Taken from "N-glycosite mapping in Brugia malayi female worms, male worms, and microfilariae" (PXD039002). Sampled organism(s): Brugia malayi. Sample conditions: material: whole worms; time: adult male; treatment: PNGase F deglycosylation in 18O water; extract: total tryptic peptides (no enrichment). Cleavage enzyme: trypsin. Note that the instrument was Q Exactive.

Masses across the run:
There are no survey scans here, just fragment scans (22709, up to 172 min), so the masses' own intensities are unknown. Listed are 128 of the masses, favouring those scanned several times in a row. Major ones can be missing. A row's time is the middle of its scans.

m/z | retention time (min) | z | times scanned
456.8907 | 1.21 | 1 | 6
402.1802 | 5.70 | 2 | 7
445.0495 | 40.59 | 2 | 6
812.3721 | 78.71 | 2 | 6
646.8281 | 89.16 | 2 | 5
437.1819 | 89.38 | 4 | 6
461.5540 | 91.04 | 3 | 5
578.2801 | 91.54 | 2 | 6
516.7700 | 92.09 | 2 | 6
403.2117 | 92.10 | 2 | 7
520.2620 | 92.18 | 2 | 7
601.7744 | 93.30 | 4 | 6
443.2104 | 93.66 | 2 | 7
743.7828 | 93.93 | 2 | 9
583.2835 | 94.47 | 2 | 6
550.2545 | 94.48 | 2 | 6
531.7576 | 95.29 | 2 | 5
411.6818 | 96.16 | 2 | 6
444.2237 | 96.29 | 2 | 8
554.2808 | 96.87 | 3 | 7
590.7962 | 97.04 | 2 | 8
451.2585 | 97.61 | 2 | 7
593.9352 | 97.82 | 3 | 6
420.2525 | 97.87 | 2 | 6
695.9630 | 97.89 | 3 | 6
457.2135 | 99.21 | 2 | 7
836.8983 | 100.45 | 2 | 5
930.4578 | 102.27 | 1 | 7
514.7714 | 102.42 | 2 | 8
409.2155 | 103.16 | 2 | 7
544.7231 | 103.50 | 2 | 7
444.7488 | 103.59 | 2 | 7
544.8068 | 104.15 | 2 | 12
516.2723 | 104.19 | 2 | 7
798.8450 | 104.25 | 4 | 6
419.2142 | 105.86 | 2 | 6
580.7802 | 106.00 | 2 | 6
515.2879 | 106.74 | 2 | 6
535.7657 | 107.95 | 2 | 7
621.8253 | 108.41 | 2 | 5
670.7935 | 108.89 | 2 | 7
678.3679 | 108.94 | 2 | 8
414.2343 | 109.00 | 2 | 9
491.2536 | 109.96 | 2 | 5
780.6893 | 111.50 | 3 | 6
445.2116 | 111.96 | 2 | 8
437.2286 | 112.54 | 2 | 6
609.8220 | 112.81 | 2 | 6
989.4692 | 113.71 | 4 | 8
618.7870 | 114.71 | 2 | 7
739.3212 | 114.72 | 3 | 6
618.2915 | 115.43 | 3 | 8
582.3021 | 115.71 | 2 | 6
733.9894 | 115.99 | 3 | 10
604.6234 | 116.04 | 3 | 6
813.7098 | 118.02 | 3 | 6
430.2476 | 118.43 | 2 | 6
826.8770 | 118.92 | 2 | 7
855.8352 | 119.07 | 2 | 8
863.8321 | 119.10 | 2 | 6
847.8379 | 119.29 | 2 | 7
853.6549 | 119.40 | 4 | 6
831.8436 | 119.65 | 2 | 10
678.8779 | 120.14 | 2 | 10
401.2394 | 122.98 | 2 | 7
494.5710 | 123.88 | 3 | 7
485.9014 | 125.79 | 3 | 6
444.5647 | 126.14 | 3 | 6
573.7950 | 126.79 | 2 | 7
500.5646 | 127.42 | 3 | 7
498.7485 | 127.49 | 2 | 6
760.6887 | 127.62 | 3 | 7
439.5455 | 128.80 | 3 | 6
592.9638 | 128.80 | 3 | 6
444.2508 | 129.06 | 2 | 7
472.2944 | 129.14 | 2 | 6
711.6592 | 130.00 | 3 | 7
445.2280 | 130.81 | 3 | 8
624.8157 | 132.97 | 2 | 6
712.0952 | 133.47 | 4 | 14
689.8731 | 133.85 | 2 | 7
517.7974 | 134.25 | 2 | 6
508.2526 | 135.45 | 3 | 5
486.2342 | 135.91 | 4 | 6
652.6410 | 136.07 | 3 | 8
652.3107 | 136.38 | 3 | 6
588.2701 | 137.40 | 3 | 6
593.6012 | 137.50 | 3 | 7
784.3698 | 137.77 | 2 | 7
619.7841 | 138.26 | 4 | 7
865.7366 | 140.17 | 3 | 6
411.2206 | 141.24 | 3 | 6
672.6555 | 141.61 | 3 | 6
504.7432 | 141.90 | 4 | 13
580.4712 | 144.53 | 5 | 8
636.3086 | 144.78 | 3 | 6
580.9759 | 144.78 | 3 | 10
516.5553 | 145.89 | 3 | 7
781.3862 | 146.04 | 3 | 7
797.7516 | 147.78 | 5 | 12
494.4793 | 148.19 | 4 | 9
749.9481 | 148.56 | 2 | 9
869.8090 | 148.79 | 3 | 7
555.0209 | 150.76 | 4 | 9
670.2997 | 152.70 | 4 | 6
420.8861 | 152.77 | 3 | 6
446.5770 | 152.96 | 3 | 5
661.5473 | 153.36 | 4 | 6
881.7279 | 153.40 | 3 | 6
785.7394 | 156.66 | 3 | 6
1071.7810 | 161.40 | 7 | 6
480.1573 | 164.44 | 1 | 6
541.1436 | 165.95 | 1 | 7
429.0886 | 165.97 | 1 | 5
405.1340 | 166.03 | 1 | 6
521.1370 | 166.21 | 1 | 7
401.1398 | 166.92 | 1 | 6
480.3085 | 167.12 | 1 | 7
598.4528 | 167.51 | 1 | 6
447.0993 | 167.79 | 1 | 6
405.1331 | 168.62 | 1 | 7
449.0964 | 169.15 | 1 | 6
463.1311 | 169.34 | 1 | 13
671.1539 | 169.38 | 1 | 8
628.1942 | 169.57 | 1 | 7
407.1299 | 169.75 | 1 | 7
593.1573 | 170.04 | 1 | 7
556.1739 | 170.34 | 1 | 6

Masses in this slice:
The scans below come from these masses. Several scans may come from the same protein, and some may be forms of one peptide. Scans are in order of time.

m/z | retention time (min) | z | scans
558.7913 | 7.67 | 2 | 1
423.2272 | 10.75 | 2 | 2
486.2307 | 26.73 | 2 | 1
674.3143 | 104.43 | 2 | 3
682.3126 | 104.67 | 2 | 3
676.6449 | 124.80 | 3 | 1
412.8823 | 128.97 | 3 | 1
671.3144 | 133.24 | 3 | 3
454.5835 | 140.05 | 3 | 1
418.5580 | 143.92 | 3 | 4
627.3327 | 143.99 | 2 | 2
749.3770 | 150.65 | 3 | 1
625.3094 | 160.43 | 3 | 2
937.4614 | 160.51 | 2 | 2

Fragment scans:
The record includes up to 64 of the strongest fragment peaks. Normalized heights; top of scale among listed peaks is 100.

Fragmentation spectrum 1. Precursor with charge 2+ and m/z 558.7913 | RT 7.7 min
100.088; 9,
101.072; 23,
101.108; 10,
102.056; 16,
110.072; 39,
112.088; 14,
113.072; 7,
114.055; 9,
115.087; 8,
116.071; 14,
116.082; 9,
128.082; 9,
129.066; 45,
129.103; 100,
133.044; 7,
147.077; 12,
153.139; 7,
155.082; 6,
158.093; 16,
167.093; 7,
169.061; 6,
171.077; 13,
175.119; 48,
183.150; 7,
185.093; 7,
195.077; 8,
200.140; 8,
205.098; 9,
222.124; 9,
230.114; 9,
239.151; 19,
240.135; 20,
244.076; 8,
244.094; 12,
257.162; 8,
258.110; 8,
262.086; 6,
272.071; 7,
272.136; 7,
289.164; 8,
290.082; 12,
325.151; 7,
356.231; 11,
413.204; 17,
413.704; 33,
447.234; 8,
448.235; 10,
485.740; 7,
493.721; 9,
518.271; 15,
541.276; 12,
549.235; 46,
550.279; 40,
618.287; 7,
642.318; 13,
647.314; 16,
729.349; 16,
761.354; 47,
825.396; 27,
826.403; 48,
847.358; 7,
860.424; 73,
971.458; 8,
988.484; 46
Peak labels: 101.072 is immonium Q, 101.108 is a1, 102.056 is immonium E, 112.088 is immonium R-17, 158.093 is y1-17, 175.119 is y1, 239.151 is b2-18, 240.135 is b2-17, 257.162 is b2, 272.136 is y2-17, 289.164 is y2, 356.231 is b3, 485.740 is y8-18^2+, 518.271 is y4, 550.279 is precursor-17^2+, 647.314 is y5, 761.354 is y6, 860.424 is y7, 971.458 is y8-17, 988.484 is y8
Sequences that fit:
1. KQVNETQNR	0.99

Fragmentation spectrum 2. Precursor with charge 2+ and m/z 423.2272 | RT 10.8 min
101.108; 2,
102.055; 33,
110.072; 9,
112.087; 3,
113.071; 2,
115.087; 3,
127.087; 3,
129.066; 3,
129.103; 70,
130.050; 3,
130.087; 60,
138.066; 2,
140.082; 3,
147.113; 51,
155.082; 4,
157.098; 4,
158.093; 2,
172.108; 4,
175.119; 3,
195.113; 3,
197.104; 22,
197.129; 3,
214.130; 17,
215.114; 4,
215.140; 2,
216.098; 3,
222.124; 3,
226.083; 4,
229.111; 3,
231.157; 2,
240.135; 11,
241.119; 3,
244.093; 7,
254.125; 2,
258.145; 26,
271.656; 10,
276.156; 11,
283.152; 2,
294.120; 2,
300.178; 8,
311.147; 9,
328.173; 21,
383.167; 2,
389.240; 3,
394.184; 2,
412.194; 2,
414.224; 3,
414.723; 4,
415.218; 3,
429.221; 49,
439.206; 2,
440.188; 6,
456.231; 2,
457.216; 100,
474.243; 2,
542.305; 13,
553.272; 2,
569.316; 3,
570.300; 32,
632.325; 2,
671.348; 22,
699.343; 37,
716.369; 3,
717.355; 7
Peak labels: 101.108 is immonium K, 102.055 is immonium E, 112.087 is immonium R-17, 129.103 is y1-18, 130.087 is y1-17, 147.113 is y1, 197.104 is b2-17, 214.130 is b2, 216.098 is NE-28 internal, 226.083 is NE-18 internal, 229.111 is b4^2+, 244.093 is NE internal, 258.145 is y2-18, 276.156 is y2, 300.178 is a3, 311.147 is b3-17, 328.173 is b3, 389.240 is y3, 414.224 is precursor-18^2+, 429.221 is a4, 439.206 is b4-18, 440.188 is b4-17, 457.216 is b4, 542.305 is a5, 553.272 is b5-17, 570.300 is b5, 632.325 is y5, 671.348 is a6, 699.343 is b6
Sequences that fit:
1. GRNEIEK	0.99

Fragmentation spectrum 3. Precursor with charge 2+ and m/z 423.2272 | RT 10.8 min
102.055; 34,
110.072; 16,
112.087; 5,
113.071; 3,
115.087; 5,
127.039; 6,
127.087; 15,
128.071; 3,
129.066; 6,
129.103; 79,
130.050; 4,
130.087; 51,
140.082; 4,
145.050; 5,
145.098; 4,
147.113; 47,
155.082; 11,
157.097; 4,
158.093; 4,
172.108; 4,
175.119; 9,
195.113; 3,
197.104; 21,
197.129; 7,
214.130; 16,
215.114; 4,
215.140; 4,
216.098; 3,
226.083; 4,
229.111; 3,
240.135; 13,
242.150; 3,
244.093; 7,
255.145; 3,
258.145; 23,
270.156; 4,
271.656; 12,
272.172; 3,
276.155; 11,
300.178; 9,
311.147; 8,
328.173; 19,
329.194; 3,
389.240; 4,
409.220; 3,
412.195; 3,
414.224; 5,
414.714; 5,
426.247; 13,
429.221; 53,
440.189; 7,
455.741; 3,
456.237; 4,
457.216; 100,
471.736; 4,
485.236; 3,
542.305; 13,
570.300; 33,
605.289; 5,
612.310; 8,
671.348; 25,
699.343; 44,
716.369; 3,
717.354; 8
The same precursor as scan 2 and at about the same time. Shared peaks include that scan's b3, b4, b4^2+, b5, b6, y1, y2 and y3.
Peak labels: 102.055 is immonium E, 112.087 is immonium R-17, 129.103 is y1-18, 130.087 is y1-17, 147.113 is y1, 197.104 is b2-17, 214.130 is b2, 216.098 is NE-28 internal, 226.083 is NE-18 internal, 229.111 is b4^2+, 244.093 is NE internal, 258.145 is y2-18, 276.155 is y2, 300.178 is a3, 311.147 is b3-17, 328.173 is b3, 389.240 is y3, 414.224 is precursor-18^2+, 414.714 is precursor-17^2+, 429.221 is a4, 440.189 is b4-17, 457.216 is b4, 542.305 is a5, 570.300 is b5, 671.348 is a6, 699.343 is b6
Sequences that fit:
1. GRNEIEK	0.99

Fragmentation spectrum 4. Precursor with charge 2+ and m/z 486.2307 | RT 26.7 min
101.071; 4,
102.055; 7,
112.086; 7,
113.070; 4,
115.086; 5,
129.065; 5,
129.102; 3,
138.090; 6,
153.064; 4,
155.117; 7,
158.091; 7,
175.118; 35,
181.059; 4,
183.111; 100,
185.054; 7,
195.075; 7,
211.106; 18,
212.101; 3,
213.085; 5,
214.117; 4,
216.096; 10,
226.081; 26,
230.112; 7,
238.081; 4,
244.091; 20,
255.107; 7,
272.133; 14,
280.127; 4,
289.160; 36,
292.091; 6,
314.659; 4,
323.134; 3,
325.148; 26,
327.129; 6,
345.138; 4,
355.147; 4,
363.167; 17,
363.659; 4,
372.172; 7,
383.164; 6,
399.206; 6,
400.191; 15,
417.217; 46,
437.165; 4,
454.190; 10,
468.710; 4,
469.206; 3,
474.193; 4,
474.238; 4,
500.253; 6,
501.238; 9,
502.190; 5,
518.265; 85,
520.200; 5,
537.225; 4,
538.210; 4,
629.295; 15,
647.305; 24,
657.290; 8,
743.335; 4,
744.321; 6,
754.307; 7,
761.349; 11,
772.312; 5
Relative to scan 1, the neutral mass is about 145.12 Da lighter. The peaks in common include scan 1's y1, y2, y4, y5 and y6. Moved by the same mass: scan 1's b3 to 211.106 (b2 here).
Peak labels: 101.071 is immonium Q, 102.055 is immonium E, 112.086 is immonium R-17, 158.091 is y1-17, 175.118 is y1, 183.111 is a2, 211.106 is b2, 212.101 is TQ-18 internal, 214.117 is VN internal, 216.096 is NE-28 internal, 226.081 is NE-18 internal, 230.112 is TQ internal, 244.091 is NE internal, 272.133 is y2-17, 289.160 is y2, 325.148 is b3, 327.129 is NET-18 internal, 345.138 is NET internal, 372.172 is y6-18^2+, 399.206 is y3-18, 400.191 is y3-17, 417.217 is y3, 437.165 is b4-17, 454.190 is b4, 500.253 is y4-18, 501.238 is y4-17, 518.265 is y4, 537.225 is b5-18, 538.210 is b5-17, 629.295 is y5-18, 647.305 is y5, 743.335 is y6-18, 744.321 is y6-17, 761.349 is y6
Sequences that fit:
1. [Gln->pyro-Glu]-QVNETQNR	0.99

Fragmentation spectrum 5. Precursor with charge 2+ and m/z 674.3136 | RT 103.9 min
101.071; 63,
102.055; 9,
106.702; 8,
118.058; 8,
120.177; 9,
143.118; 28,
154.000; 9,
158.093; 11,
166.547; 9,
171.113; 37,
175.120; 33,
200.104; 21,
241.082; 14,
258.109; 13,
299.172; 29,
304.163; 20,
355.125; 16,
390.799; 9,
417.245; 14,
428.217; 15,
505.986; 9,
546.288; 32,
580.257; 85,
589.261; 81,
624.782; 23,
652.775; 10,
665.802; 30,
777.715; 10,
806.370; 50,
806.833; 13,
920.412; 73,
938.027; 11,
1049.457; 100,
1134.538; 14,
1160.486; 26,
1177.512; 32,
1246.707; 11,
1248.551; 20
Peak labels: 101.071 is immonium Q, 102.055 is immonium E, 143.118 is a2, 158.093 is y1-17, 171.113 is b2, 175.120 is y1, 200.104 is AQ internal, 258.109 is QE internal, 299.172 is b3, 304.163 is y2, 417.245 is y3, 428.217 is b4, 546.288 is y4, 580.257 is y9-18^2+, 589.261 is y9^2+, 624.782 is y10^2+, 665.802 is precursor-17^2+, 806.370 is y6, 920.412 is y7, 1049.457 is y8, 1160.486 is y9-17, 1177.512 is y9, 1248.551 is y10
Sequences that fit:
1. VAQENMEEIER	0.99

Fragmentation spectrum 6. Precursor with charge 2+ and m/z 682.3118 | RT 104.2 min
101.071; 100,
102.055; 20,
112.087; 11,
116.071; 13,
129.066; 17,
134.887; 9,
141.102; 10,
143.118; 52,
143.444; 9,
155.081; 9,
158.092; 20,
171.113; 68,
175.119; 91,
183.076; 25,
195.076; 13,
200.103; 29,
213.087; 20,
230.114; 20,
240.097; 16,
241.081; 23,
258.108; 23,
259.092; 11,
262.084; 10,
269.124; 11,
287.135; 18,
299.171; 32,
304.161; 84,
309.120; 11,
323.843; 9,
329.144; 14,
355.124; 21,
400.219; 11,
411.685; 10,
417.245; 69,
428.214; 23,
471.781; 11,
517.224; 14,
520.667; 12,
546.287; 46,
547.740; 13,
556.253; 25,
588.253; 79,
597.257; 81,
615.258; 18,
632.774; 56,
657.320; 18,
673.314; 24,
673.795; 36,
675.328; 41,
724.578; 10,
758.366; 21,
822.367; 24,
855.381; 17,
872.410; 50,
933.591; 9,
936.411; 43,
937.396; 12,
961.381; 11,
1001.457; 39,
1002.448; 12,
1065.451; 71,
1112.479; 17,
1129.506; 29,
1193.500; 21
Against scan 5, this peptide measures about 16.00 Da heavier. Recurring here: scan 5's b2, b3, b4, y1, y2, y3 and y4. Moved by the same mass, divided by the ion's charge: scan 5's y6 to 822.367, y7 to 936.411, y8 to 1065.451, y9 to 1193.500, y9^2+ to 597.257.
Peak labels: 101.071 is immonium Q, 102.055 is immonium E, 112.087 is immonium R-17, 143.118 is a2, 158.092 is y1-17, 171.113 is b2, 175.119 is y1, 200.103 is AQ internal, 230.114 is QE-28 internal, 240.097 is QE-18 internal, 241.081 is EE-18 internal, 258.108 is QE internal, 259.092 is EE internal, 262.084 is NM[Oxidation] internal, 287.135 is y2-17, 299.171 is b3, 304.161 is y2, 329.144 is AQE internal, 400.219 is y3-17, 411.685 is y6^2+, 417.245 is y3, 428.214 is b4, 546.287 is y4, 588.253 is y9-18^2+, 597.257 is y9^2+, 632.774 is y10^2+, 657.320 is y5-18, 673.795 is precursor-17^2+, 675.328 is y5, 758.366 is y6-64, 822.367 is y6, 872.410 is y7-64, 936.411 is y7, 1001.457 is y8-64, 1065.451 is y8, 1129.506 is y9-64, 1193.500 is y9
Sequences that fit:
1. VAQENM[Oxidation]EEIER	0.99

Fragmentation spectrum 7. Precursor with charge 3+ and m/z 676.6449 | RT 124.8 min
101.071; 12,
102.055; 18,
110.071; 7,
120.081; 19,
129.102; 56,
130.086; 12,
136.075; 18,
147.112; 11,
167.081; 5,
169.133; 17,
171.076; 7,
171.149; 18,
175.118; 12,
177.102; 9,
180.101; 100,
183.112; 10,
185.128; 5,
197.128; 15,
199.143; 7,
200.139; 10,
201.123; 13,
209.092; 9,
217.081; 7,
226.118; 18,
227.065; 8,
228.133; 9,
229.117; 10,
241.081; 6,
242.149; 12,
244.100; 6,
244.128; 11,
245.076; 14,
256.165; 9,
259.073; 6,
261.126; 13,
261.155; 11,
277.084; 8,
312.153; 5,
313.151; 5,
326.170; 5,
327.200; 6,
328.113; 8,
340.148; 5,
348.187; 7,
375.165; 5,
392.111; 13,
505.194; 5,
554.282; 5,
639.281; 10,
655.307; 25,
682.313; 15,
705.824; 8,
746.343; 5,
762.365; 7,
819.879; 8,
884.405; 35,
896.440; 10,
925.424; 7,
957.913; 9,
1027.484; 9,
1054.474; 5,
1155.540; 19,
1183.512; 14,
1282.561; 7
Peak labels: 101.071 is immonium Q, 102.055 is immonium E, 129.102 is y1-18, 130.086 is y1-17, 136.075 is immonium Y, 147.112 is y1, 197.128 is b2-64, 244.128 is y2-17, 261.126 is b2, 261.155 is y2, 313.151 is y5^2+, 326.170 is b3-64, 348.187 is y3, 392.111 is M[Oxidation]ED internal, 505.194 is b4, 554.282 is b5-64, 655.307 is precursor-64^3+, 682.313 is y6, 705.824 is y12^2+, 746.343 is b6, 762.365 is y13^2+, 819.879 is y14^2+, 925.424 is y8, 957.913 is y16^2+, 1054.474 is y9, 1183.512 is y10
Sequences that fit:
1. LM[Oxidation]EDLQVEEDKGNYSNK	0.99

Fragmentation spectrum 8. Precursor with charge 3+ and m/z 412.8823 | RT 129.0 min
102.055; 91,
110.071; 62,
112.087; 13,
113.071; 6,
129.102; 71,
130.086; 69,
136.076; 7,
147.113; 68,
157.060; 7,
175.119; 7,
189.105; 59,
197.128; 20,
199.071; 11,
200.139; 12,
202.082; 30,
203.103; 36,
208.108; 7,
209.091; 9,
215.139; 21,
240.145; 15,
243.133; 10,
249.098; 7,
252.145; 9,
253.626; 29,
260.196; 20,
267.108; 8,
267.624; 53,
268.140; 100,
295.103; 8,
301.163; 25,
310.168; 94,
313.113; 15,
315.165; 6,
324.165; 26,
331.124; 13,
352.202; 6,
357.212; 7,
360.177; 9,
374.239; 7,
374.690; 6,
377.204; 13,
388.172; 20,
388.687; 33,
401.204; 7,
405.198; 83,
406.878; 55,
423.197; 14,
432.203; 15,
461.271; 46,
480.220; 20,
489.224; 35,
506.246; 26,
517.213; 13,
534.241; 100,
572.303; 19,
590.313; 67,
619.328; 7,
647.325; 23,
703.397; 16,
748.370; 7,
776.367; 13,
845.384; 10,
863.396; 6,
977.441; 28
Peak labels: 102.055 is immonium E, 110.071 is immonium H, 112.087 is immonium R-17, 129.102 is y1-18, 130.086 is y1-17, 147.113 is y1, 202.082 is SN internal, 203.103 is b3^2+, 215.139 is EI-28 internal, 240.145 is a2, 243.133 is EI internal, 249.098 is HE-18 internal, 260.196 is y2, 267.108 is HE internal, 267.624 is b4^2+, 268.140 is b2, 313.113 is ESN-18 internal, 315.165 is SNL internal, 324.165 is b5^2+, 331.124 is ESN internal, 352.202 is y6^2+, 357.212 is y3-17, 374.239 is y3, 377.204 is a3, 388.172 is b3-17, 388.687 is b6^2+, 405.198 is b3, 406.878 is precursor-18^3+, 423.197 is b7-18^2+, 432.203 is b7^2+, 461.271 is y4, 480.220 is b8-18^2+, 489.224 is b8^2+, 506.246 is a4, 517.213 is b4-17, 534.241 is b4, 572.303 is y5-18, 590.313 is y5, 619.328 is a5, 647.325 is b5, 703.397 is y6, 748.370 is a6, 776.367 is b6, 845.384 is b7-18, 863.396 is b7, 977.441 is b8
Sequences that fit:
1. [Gln->pyro-Glu]-QRHEIESNLK	0.99

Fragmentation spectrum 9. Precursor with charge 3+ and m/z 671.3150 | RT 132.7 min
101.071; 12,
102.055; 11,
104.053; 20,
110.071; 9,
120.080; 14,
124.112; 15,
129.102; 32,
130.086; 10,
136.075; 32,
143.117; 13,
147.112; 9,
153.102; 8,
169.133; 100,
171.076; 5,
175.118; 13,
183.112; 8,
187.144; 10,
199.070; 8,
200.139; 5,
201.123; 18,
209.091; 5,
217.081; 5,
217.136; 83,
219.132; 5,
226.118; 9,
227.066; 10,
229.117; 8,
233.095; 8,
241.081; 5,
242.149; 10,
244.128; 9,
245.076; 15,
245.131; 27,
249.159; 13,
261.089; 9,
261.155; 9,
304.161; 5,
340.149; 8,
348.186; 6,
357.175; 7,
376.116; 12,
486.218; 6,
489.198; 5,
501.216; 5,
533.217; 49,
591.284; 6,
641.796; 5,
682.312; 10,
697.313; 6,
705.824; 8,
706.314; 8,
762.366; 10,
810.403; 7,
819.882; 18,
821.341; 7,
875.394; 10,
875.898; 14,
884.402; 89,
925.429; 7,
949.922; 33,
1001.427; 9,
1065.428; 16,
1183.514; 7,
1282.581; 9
Compared with scan 7, the neutral mass is about 15.99 Da lighter. Recurring here: scan 7's y2, y3, y6, y8, y10, y12^2+, y13^2+ and y14^2+. Moved by the same mass, divided by the ion's charge: that scan's b2 to 245.131, b4 to 489.198, y16^2+ to 949.922.
Peak labels: 101.071 is immonium Q, 102.055 is immonium E, 104.053 is immonium M, 129.102 is y1-18, 130.086 is y1-17, 136.075 is immonium Y, 147.112 is y1, 201.123 is DL-28 internal, 217.081 is ED-28 internal, 217.136 is a2, 227.066 is ED-18 internal, 229.117 is DL internal, 233.095 is ME-28 internal, 242.149 is LQ internal, 244.128 is y2-17, 245.076 is ED internal, 245.131 is b2, 261.089 is ME internal, 261.155 is y2, 348.186 is y3, 357.175 is DLQ internal, 376.116 is MED internal, 486.218 is EDLQ internal, 489.198 is b4, 641.796 is y11^2+, 682.312 is y6, 697.313 is y12-17^2+, 705.824 is y12^2+, 762.366 is y13^2+, 810.403 is y7, 819.882 is y14^2+, 875.394 is y15-18^2+, 875.898 is y15-17^2+, 884.402 is y15^2+, 925.429 is y8, 949.922 is y16^2+, 1183.514 is y10, 1282.581 is y11
Sequences that fit:
1. LMEDLQVEEDKGNYSNK	0.99

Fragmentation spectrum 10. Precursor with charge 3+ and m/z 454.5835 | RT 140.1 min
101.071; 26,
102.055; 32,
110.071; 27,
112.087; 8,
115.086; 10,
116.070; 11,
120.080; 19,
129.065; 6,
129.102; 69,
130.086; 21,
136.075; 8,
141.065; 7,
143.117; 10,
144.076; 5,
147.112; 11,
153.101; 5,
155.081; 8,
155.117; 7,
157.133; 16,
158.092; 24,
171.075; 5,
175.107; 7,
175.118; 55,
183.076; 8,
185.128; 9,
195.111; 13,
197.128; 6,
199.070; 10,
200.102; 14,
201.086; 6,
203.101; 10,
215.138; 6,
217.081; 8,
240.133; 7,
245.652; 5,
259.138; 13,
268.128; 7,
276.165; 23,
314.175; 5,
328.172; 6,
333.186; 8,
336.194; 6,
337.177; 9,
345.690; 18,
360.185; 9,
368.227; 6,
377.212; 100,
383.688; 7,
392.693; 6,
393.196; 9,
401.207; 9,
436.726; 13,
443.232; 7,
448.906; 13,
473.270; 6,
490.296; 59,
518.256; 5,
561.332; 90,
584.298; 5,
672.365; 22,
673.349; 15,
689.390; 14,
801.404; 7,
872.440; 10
Peak labels: 101.071 is immonium Q, 102.055 is immonium E, 112.087 is immonium R-17, 129.102 is b2^2+, 157.133 is AI-28 internal, 158.092 is y1-17, 175.107 is TT-28 internal, 175.118 is y1, 183.076 is EA-18 internal, 185.128 is AI internal, 197.128 is IT-18 internal, 199.070 is ES-18 internal, 200.102 is AQ internal, 201.086 is EA internal, 203.101 is TT internal, 215.138 is IT internal, 217.081 is ES internal, 245.652 is y4^2+, 259.138 is y2-17, 276.165 is y2, 328.172 is b6-18^2+, 336.194 is y6-18^2+, 337.177 is b6^2+, 360.185 is y3-17, 368.227 is b3-18, 377.212 is y3, 392.693 is b7-17^2+, 401.207 is b7^2+, 436.726 is b8^2+, 448.906 is precursor-17^3+, 473.270 is b4, 490.296 is y4, 561.332 is y5, 584.298 is b5-18, 672.365 is y6-17, 673.349 is b6, 689.390 is y6, 801.404 is b7, 872.440 is b8
Sequences that fit:
1. KKESEAQAITTR	0.99

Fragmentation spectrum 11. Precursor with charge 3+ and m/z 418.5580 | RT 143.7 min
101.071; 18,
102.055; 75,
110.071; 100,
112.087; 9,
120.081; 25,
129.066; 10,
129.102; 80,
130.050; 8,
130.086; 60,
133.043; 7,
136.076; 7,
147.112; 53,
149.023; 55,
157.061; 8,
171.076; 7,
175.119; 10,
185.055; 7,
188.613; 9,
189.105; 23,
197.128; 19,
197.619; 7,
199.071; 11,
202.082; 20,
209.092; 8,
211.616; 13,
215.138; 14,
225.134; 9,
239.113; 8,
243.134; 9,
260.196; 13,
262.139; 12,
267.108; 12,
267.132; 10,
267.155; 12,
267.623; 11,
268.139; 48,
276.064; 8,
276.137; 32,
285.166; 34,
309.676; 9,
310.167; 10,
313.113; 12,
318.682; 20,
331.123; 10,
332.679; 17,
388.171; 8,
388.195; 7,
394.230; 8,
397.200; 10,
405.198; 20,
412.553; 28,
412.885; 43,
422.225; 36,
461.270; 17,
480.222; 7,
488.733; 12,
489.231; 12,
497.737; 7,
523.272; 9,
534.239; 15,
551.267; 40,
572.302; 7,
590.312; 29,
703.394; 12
Against scan 8, the neutral mass is about 17.03 Da heavier. Shared peaks include scan 8's y1, y2, y4, y5 and y6. Moved by the same mass, divided by the ion's charge: that scan's b2 to 285.166, b3 to 422.225, b3^2+ to 211.616, b4 to 551.267, b4^2+ to 276.137.
Peak labels: 101.071 is a1, 102.055 is immonium E, 110.071 is immonium H, 112.087 is immonium R-17, 129.102 is y1-18, 130.086 is y1-17, 147.112 is y1, 202.082 is SN internal, 211.616 is b3^2+, 215.138 is EI-28 internal, 239.113 is HE-28 internal, 243.134 is EI internal, 260.196 is y2, 267.108 is HE internal, 267.132 is b4-18^2+, 267.155 is b2-18, 267.623 is b4-17^2+, 268.139 is b2-17, 276.137 is b4^2+, 285.166 is b2, 313.113 is ESN-18 internal, 331.123 is ESN internal, 332.679 is b5^2+, 388.195 is b6-18^2+, 394.230 is a3, 397.200 is b6^2+, 405.198 is b3-17, 412.553 is precursor-18^3+, 412.885 is precursor-17^3+, 422.225 is b3, 461.270 is y4, 488.733 is b8-18^2+, 489.231 is b8-18^2+ M+1, 497.737 is b8^2+, 523.272 is a4, 534.239 is b4-17, 551.267 is b4, 572.302 is y5-18, 590.312 is y5, 703.394 is y6
Sequences that fit:
1. QRHEIESNLK	0.99

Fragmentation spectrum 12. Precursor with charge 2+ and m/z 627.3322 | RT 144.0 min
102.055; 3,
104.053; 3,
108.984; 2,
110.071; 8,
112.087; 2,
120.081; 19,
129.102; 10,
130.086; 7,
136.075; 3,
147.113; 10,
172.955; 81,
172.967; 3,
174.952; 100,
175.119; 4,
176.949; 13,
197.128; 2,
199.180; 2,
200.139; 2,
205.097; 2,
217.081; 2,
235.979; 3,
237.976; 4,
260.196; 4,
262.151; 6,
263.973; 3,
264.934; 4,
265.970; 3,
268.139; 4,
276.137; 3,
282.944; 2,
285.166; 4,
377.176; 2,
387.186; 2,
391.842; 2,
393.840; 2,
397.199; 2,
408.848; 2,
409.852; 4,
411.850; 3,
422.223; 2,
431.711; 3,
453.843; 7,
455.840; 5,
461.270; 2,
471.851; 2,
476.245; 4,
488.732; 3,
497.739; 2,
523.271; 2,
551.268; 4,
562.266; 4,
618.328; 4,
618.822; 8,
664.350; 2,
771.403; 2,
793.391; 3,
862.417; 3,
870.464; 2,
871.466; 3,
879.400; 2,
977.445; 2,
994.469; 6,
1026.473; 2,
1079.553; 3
Same neutral mass as scan 11, at another charge and at about the same time. Recurring here: scan 11's b2, b3, b4, b6^2+, b8^2+, y1, y2 and y4.
Peak labels: 102.055 is immonium E, 110.071 is immonium H, 112.087 is immonium R-17, 129.102 is y1-18, 130.086 is y1-17, 147.113 is y1, 260.196 is y2, 268.139 is b2-17, 285.166 is b2, 397.199 is b6^2+, 422.223 is b3, 431.711 is b7-18^2+, 461.270 is y4, 476.245 is y8-18^2+, 488.732 is b8-18^2+, 497.739 is b8^2+, 523.271 is a4, 551.268 is b4, 618.328 is precursor-18^2+, 618.822 is precursor-17^2+, 664.350 is b5, 793.391 is b6, 862.417 is b7-18, 977.445 is b8-17, 994.469 is b8
Sequences that fit:
1. QRHEIESNLK	0.99

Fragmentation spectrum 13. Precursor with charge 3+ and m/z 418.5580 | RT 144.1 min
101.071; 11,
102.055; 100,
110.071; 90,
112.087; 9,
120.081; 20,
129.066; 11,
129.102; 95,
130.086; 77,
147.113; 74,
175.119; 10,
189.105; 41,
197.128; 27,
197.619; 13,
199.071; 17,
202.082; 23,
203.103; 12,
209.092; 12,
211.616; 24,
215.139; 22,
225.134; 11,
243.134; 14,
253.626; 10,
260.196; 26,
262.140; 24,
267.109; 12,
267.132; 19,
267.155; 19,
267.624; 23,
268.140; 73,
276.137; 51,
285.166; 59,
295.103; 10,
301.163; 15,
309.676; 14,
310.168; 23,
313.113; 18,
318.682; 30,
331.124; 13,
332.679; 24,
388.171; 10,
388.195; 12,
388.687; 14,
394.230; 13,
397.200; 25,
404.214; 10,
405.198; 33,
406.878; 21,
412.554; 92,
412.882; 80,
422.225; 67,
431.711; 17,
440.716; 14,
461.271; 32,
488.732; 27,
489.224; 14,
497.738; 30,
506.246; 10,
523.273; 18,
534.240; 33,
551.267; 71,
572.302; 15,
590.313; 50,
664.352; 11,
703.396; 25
Same precursor as scan 11 and at about the same time. Shared peaks include that scan's b5^2+, b6^2+, b8^2+, y1, y2, y4, y5 and y6.
Peak labels: 101.071 is a1, 102.055 is immonium E, 110.071 is immonium H, 112.087 is immonium R-17, 129.102 is y1-18, 130.086 is y1-17, 147.113 is y1, 202.082 is SN internal, 203.103 is b3-17^2+, 211.616 is b3^2+, 215.139 is EI-28 internal, 243.134 is EI internal, 260.196 is y2, 267.109 is HE internal, 267.132 is b4-18^2+, 267.155 is b2-18, 267.624 is b4-17^2+, 268.140 is b2-17, 276.137 is b4^2+, 285.166 is b2, 313.113 is ESN-18 internal, 331.124 is ESN internal, 332.679 is b5^2+, 388.195 is b6-18^2+, 388.687 is b6-17^2+, 394.230 is a3, 397.200 is b6^2+, 404.214 is b3-18, 405.198 is b3-17, 412.554 is precursor-18^3+, 412.882 is precursor-17^3+, 422.225 is b3, 431.711 is b7-18^2+, 440.716 is b7^2+, 461.271 is y4, 488.732 is b8-18^2+, 489.224 is b8-17^2+, 497.738 is b8^2+, 523.273 is a4, 534.240 is b4-17, 551.267 is b4, 572.302 is y5-18, 590.313 is y5, 664.352 is b5, 703.396 is y6
Sequences that fit:
1. QRHEIESNLK	0.99

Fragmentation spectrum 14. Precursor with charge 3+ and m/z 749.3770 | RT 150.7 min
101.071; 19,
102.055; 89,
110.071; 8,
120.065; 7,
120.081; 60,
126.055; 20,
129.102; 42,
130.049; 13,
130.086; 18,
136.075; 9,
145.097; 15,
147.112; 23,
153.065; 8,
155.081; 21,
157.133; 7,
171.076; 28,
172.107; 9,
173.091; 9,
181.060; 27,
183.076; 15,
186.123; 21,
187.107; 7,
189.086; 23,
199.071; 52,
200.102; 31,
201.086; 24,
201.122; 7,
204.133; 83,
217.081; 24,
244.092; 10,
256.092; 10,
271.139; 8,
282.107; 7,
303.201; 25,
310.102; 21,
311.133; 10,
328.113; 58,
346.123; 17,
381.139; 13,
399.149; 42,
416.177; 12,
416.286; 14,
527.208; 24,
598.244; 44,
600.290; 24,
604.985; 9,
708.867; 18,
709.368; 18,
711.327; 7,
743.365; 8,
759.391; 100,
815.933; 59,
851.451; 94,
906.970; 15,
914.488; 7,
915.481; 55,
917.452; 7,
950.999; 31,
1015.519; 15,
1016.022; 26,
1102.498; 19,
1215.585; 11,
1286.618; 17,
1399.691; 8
Peak labels: 101.071 is immonium Q, 102.055 is a1, 129.102 is y1-18, 130.086 is y1-17, 147.112 is y1, 172.107 is AQ-28 internal, 173.091 is EA-28 internal, 183.076 is EA-18 internal, 186.123 is y2-18, 187.107 is y2-17, 189.086 is a2, 199.071 is b2-18, 200.102 is AQ internal, 201.086 is EA internal, 204.133 is y2, 217.081 is b2, 244.092 is QD internal, 271.139 is AQA internal, 303.201 is y3, 328.113 is b3-18, 346.123 is b3, 399.149 is b4-18, 416.177 is SEAQ internal, 416.286 is y4, 527.208 is b5-18, 598.244 is b6-18, 708.867 is y12^2+, 709.368 is y12^2+ M+1, 711.327 is b7-18, 743.365 is precursor-18^3+, 759.391 is y13^2+, 815.933 is y14^2+, 851.451 is y15^2+, 906.970 is y16-17^2+, 915.481 is y16^2+, 917.452 is y8, 950.999 is y17^2+, 1015.519 is y18^2+, 1016.022 is y18^2+ M+1, 1399.691 is y12-17
Sequences that fit:
1. ESEAQAITTRLEEEQDLVGK	0.99

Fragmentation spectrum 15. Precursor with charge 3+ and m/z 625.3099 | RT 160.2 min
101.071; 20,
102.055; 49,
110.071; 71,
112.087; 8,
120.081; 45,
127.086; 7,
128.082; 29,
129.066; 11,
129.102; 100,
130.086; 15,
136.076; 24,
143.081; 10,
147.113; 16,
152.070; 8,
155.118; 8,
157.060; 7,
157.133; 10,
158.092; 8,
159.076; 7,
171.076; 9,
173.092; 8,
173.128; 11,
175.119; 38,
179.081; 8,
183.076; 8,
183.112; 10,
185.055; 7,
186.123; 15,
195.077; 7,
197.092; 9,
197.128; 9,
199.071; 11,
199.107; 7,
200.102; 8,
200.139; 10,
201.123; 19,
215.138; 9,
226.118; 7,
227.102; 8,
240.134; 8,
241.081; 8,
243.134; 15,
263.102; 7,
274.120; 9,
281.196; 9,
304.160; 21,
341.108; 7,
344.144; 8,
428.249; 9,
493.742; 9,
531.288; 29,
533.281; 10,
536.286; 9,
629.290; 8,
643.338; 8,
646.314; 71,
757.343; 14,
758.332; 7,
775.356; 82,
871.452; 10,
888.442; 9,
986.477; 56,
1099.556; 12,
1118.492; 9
Peak labels: 101.071 is immonium Q, 102.055 is immonium E, 112.087 is immonium R-17, 158.092 is y1-17, 175.119 is y1, 186.123 is b2, 281.196 is b3-18, 304.160 is y2, 344.144 is LDD internal, 428.249 is b4, 493.742 is b9^2+, 531.288 is y4, 629.290 is y5-17, 643.338 is b6, 646.314 is y5, 757.343 is y6-18, 758.332 is y6-17, 775.356 is y6, 871.452 is b8, 888.442 is y7, 986.477 is b9, 1099.556 is b10, 1118.492 is y9
Sequences that fit:
1. GKLEQSLDDLEDNLER	0.99

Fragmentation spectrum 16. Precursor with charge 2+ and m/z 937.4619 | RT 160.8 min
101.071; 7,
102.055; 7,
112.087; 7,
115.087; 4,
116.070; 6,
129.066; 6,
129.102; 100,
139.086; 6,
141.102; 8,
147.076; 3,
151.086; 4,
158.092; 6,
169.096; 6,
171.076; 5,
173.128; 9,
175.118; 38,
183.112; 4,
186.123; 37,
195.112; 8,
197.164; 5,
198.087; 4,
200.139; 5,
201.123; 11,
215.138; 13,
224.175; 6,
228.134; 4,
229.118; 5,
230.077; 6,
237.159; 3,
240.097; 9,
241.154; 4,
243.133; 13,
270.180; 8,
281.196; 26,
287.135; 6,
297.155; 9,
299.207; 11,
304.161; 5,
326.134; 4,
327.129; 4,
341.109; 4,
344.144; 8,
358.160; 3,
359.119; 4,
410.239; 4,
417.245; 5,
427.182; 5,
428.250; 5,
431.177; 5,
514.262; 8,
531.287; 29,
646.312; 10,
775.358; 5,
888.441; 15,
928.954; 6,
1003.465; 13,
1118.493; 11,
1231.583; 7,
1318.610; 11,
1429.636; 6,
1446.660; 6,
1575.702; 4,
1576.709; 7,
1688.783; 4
Same neutral mass as scan 15, in a different charge state. The peaks in common include that scan's b4, y1, y2, y4, y5, y6, y7 and y9.
Peak labels: 101.071 is immonium Q, 102.055 is immonium E, 112.087 is immonium R-17, 158.092 is y1-17, 169.096 is b2-17, 173.128 is SL-28 internal, 175.118 is y1, 183.112 is SL-18 internal, 186.123 is b2, 200.139 is NL-28 internal, 201.123 is SL internal, 215.138 is LE-28 internal, 228.134 is NL internal, 229.118 is LD internal, 230.077 is DN internal, 243.133 is LE internal, 281.196 is b3-18, 287.135 is y2-17, 299.207 is b3, 304.161 is y2, 341.109 is EDN-18 internal, 344.144 is LDD internal, 358.160 is DLE internal, 359.119 is EDN internal, 410.239 is b4-18, 417.245 is y3, 428.250 is b4, 431.177 is SLDD internal, 514.262 is y4-17, 531.287 is y4, 646.312 is y5, 775.358 is y6, 888.441 is y7, 1003.465 is y8, 1118.493 is y9, 1231.583 is y10, 1318.610 is y11, 1429.636 is y12-17, 1446.660 is y12, 1575.702 is y13, 1576.709 is y13 M+1, 1688.783 is y14
Sequences that fit:
1. GKLEQSLDDLEDNLER	0.99

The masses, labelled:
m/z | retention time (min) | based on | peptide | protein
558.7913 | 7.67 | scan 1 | KQVNETQNR | bma-unc-54.2
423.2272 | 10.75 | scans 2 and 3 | GRNEIEK | bma-unc-54.2
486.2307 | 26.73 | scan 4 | [Gln->pyro-Glu]-QVNETQNR | bma-unc-54.2
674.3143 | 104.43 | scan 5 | VAQENMEEIER | bma-unc-54.2
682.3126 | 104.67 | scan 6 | VAQENM[Oxidation]EEIER | bma-unc-54.2
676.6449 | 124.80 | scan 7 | LM[Oxidation]EDLQVEEDKGNYSNK | bma-unc-54.2
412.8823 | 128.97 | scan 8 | [Gln->pyro-Glu]-QRHEIESNLK | bma-unc-54.2
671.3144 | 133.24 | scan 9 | LMEDLQVEEDKGNYSNK | bma-unc-54.2
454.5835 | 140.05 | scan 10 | KKESEAQAITTR | bma-unc-54.2
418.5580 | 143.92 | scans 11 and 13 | QRHEIESNLK | bma-unc-54.2
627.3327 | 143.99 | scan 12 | QRHEIESNLK | bma-unc-54.2
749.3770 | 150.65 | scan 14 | ESEAQAITTRLEEEQDLVGK | bma-unc-54.2
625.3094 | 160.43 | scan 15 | GKLEQSLDDLEDNLER | bma-unc-54.2
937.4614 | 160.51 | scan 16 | GKLEQSLDDLEDNLER | bma-unc-54.2

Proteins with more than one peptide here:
- Scans 1, 2, 3, 4, 5, 6, 7, 8, 9, 10, 11, 12, 13, 14, 15 and 16: 9 peptides of BMA-UNC-54 (bma-unc-54.2, A0A0K0JD94). These scans cover residues 1013-1029, 1032-1047, 1051-1057, 1068-1110 and 1113-1121 of its 1957 residues.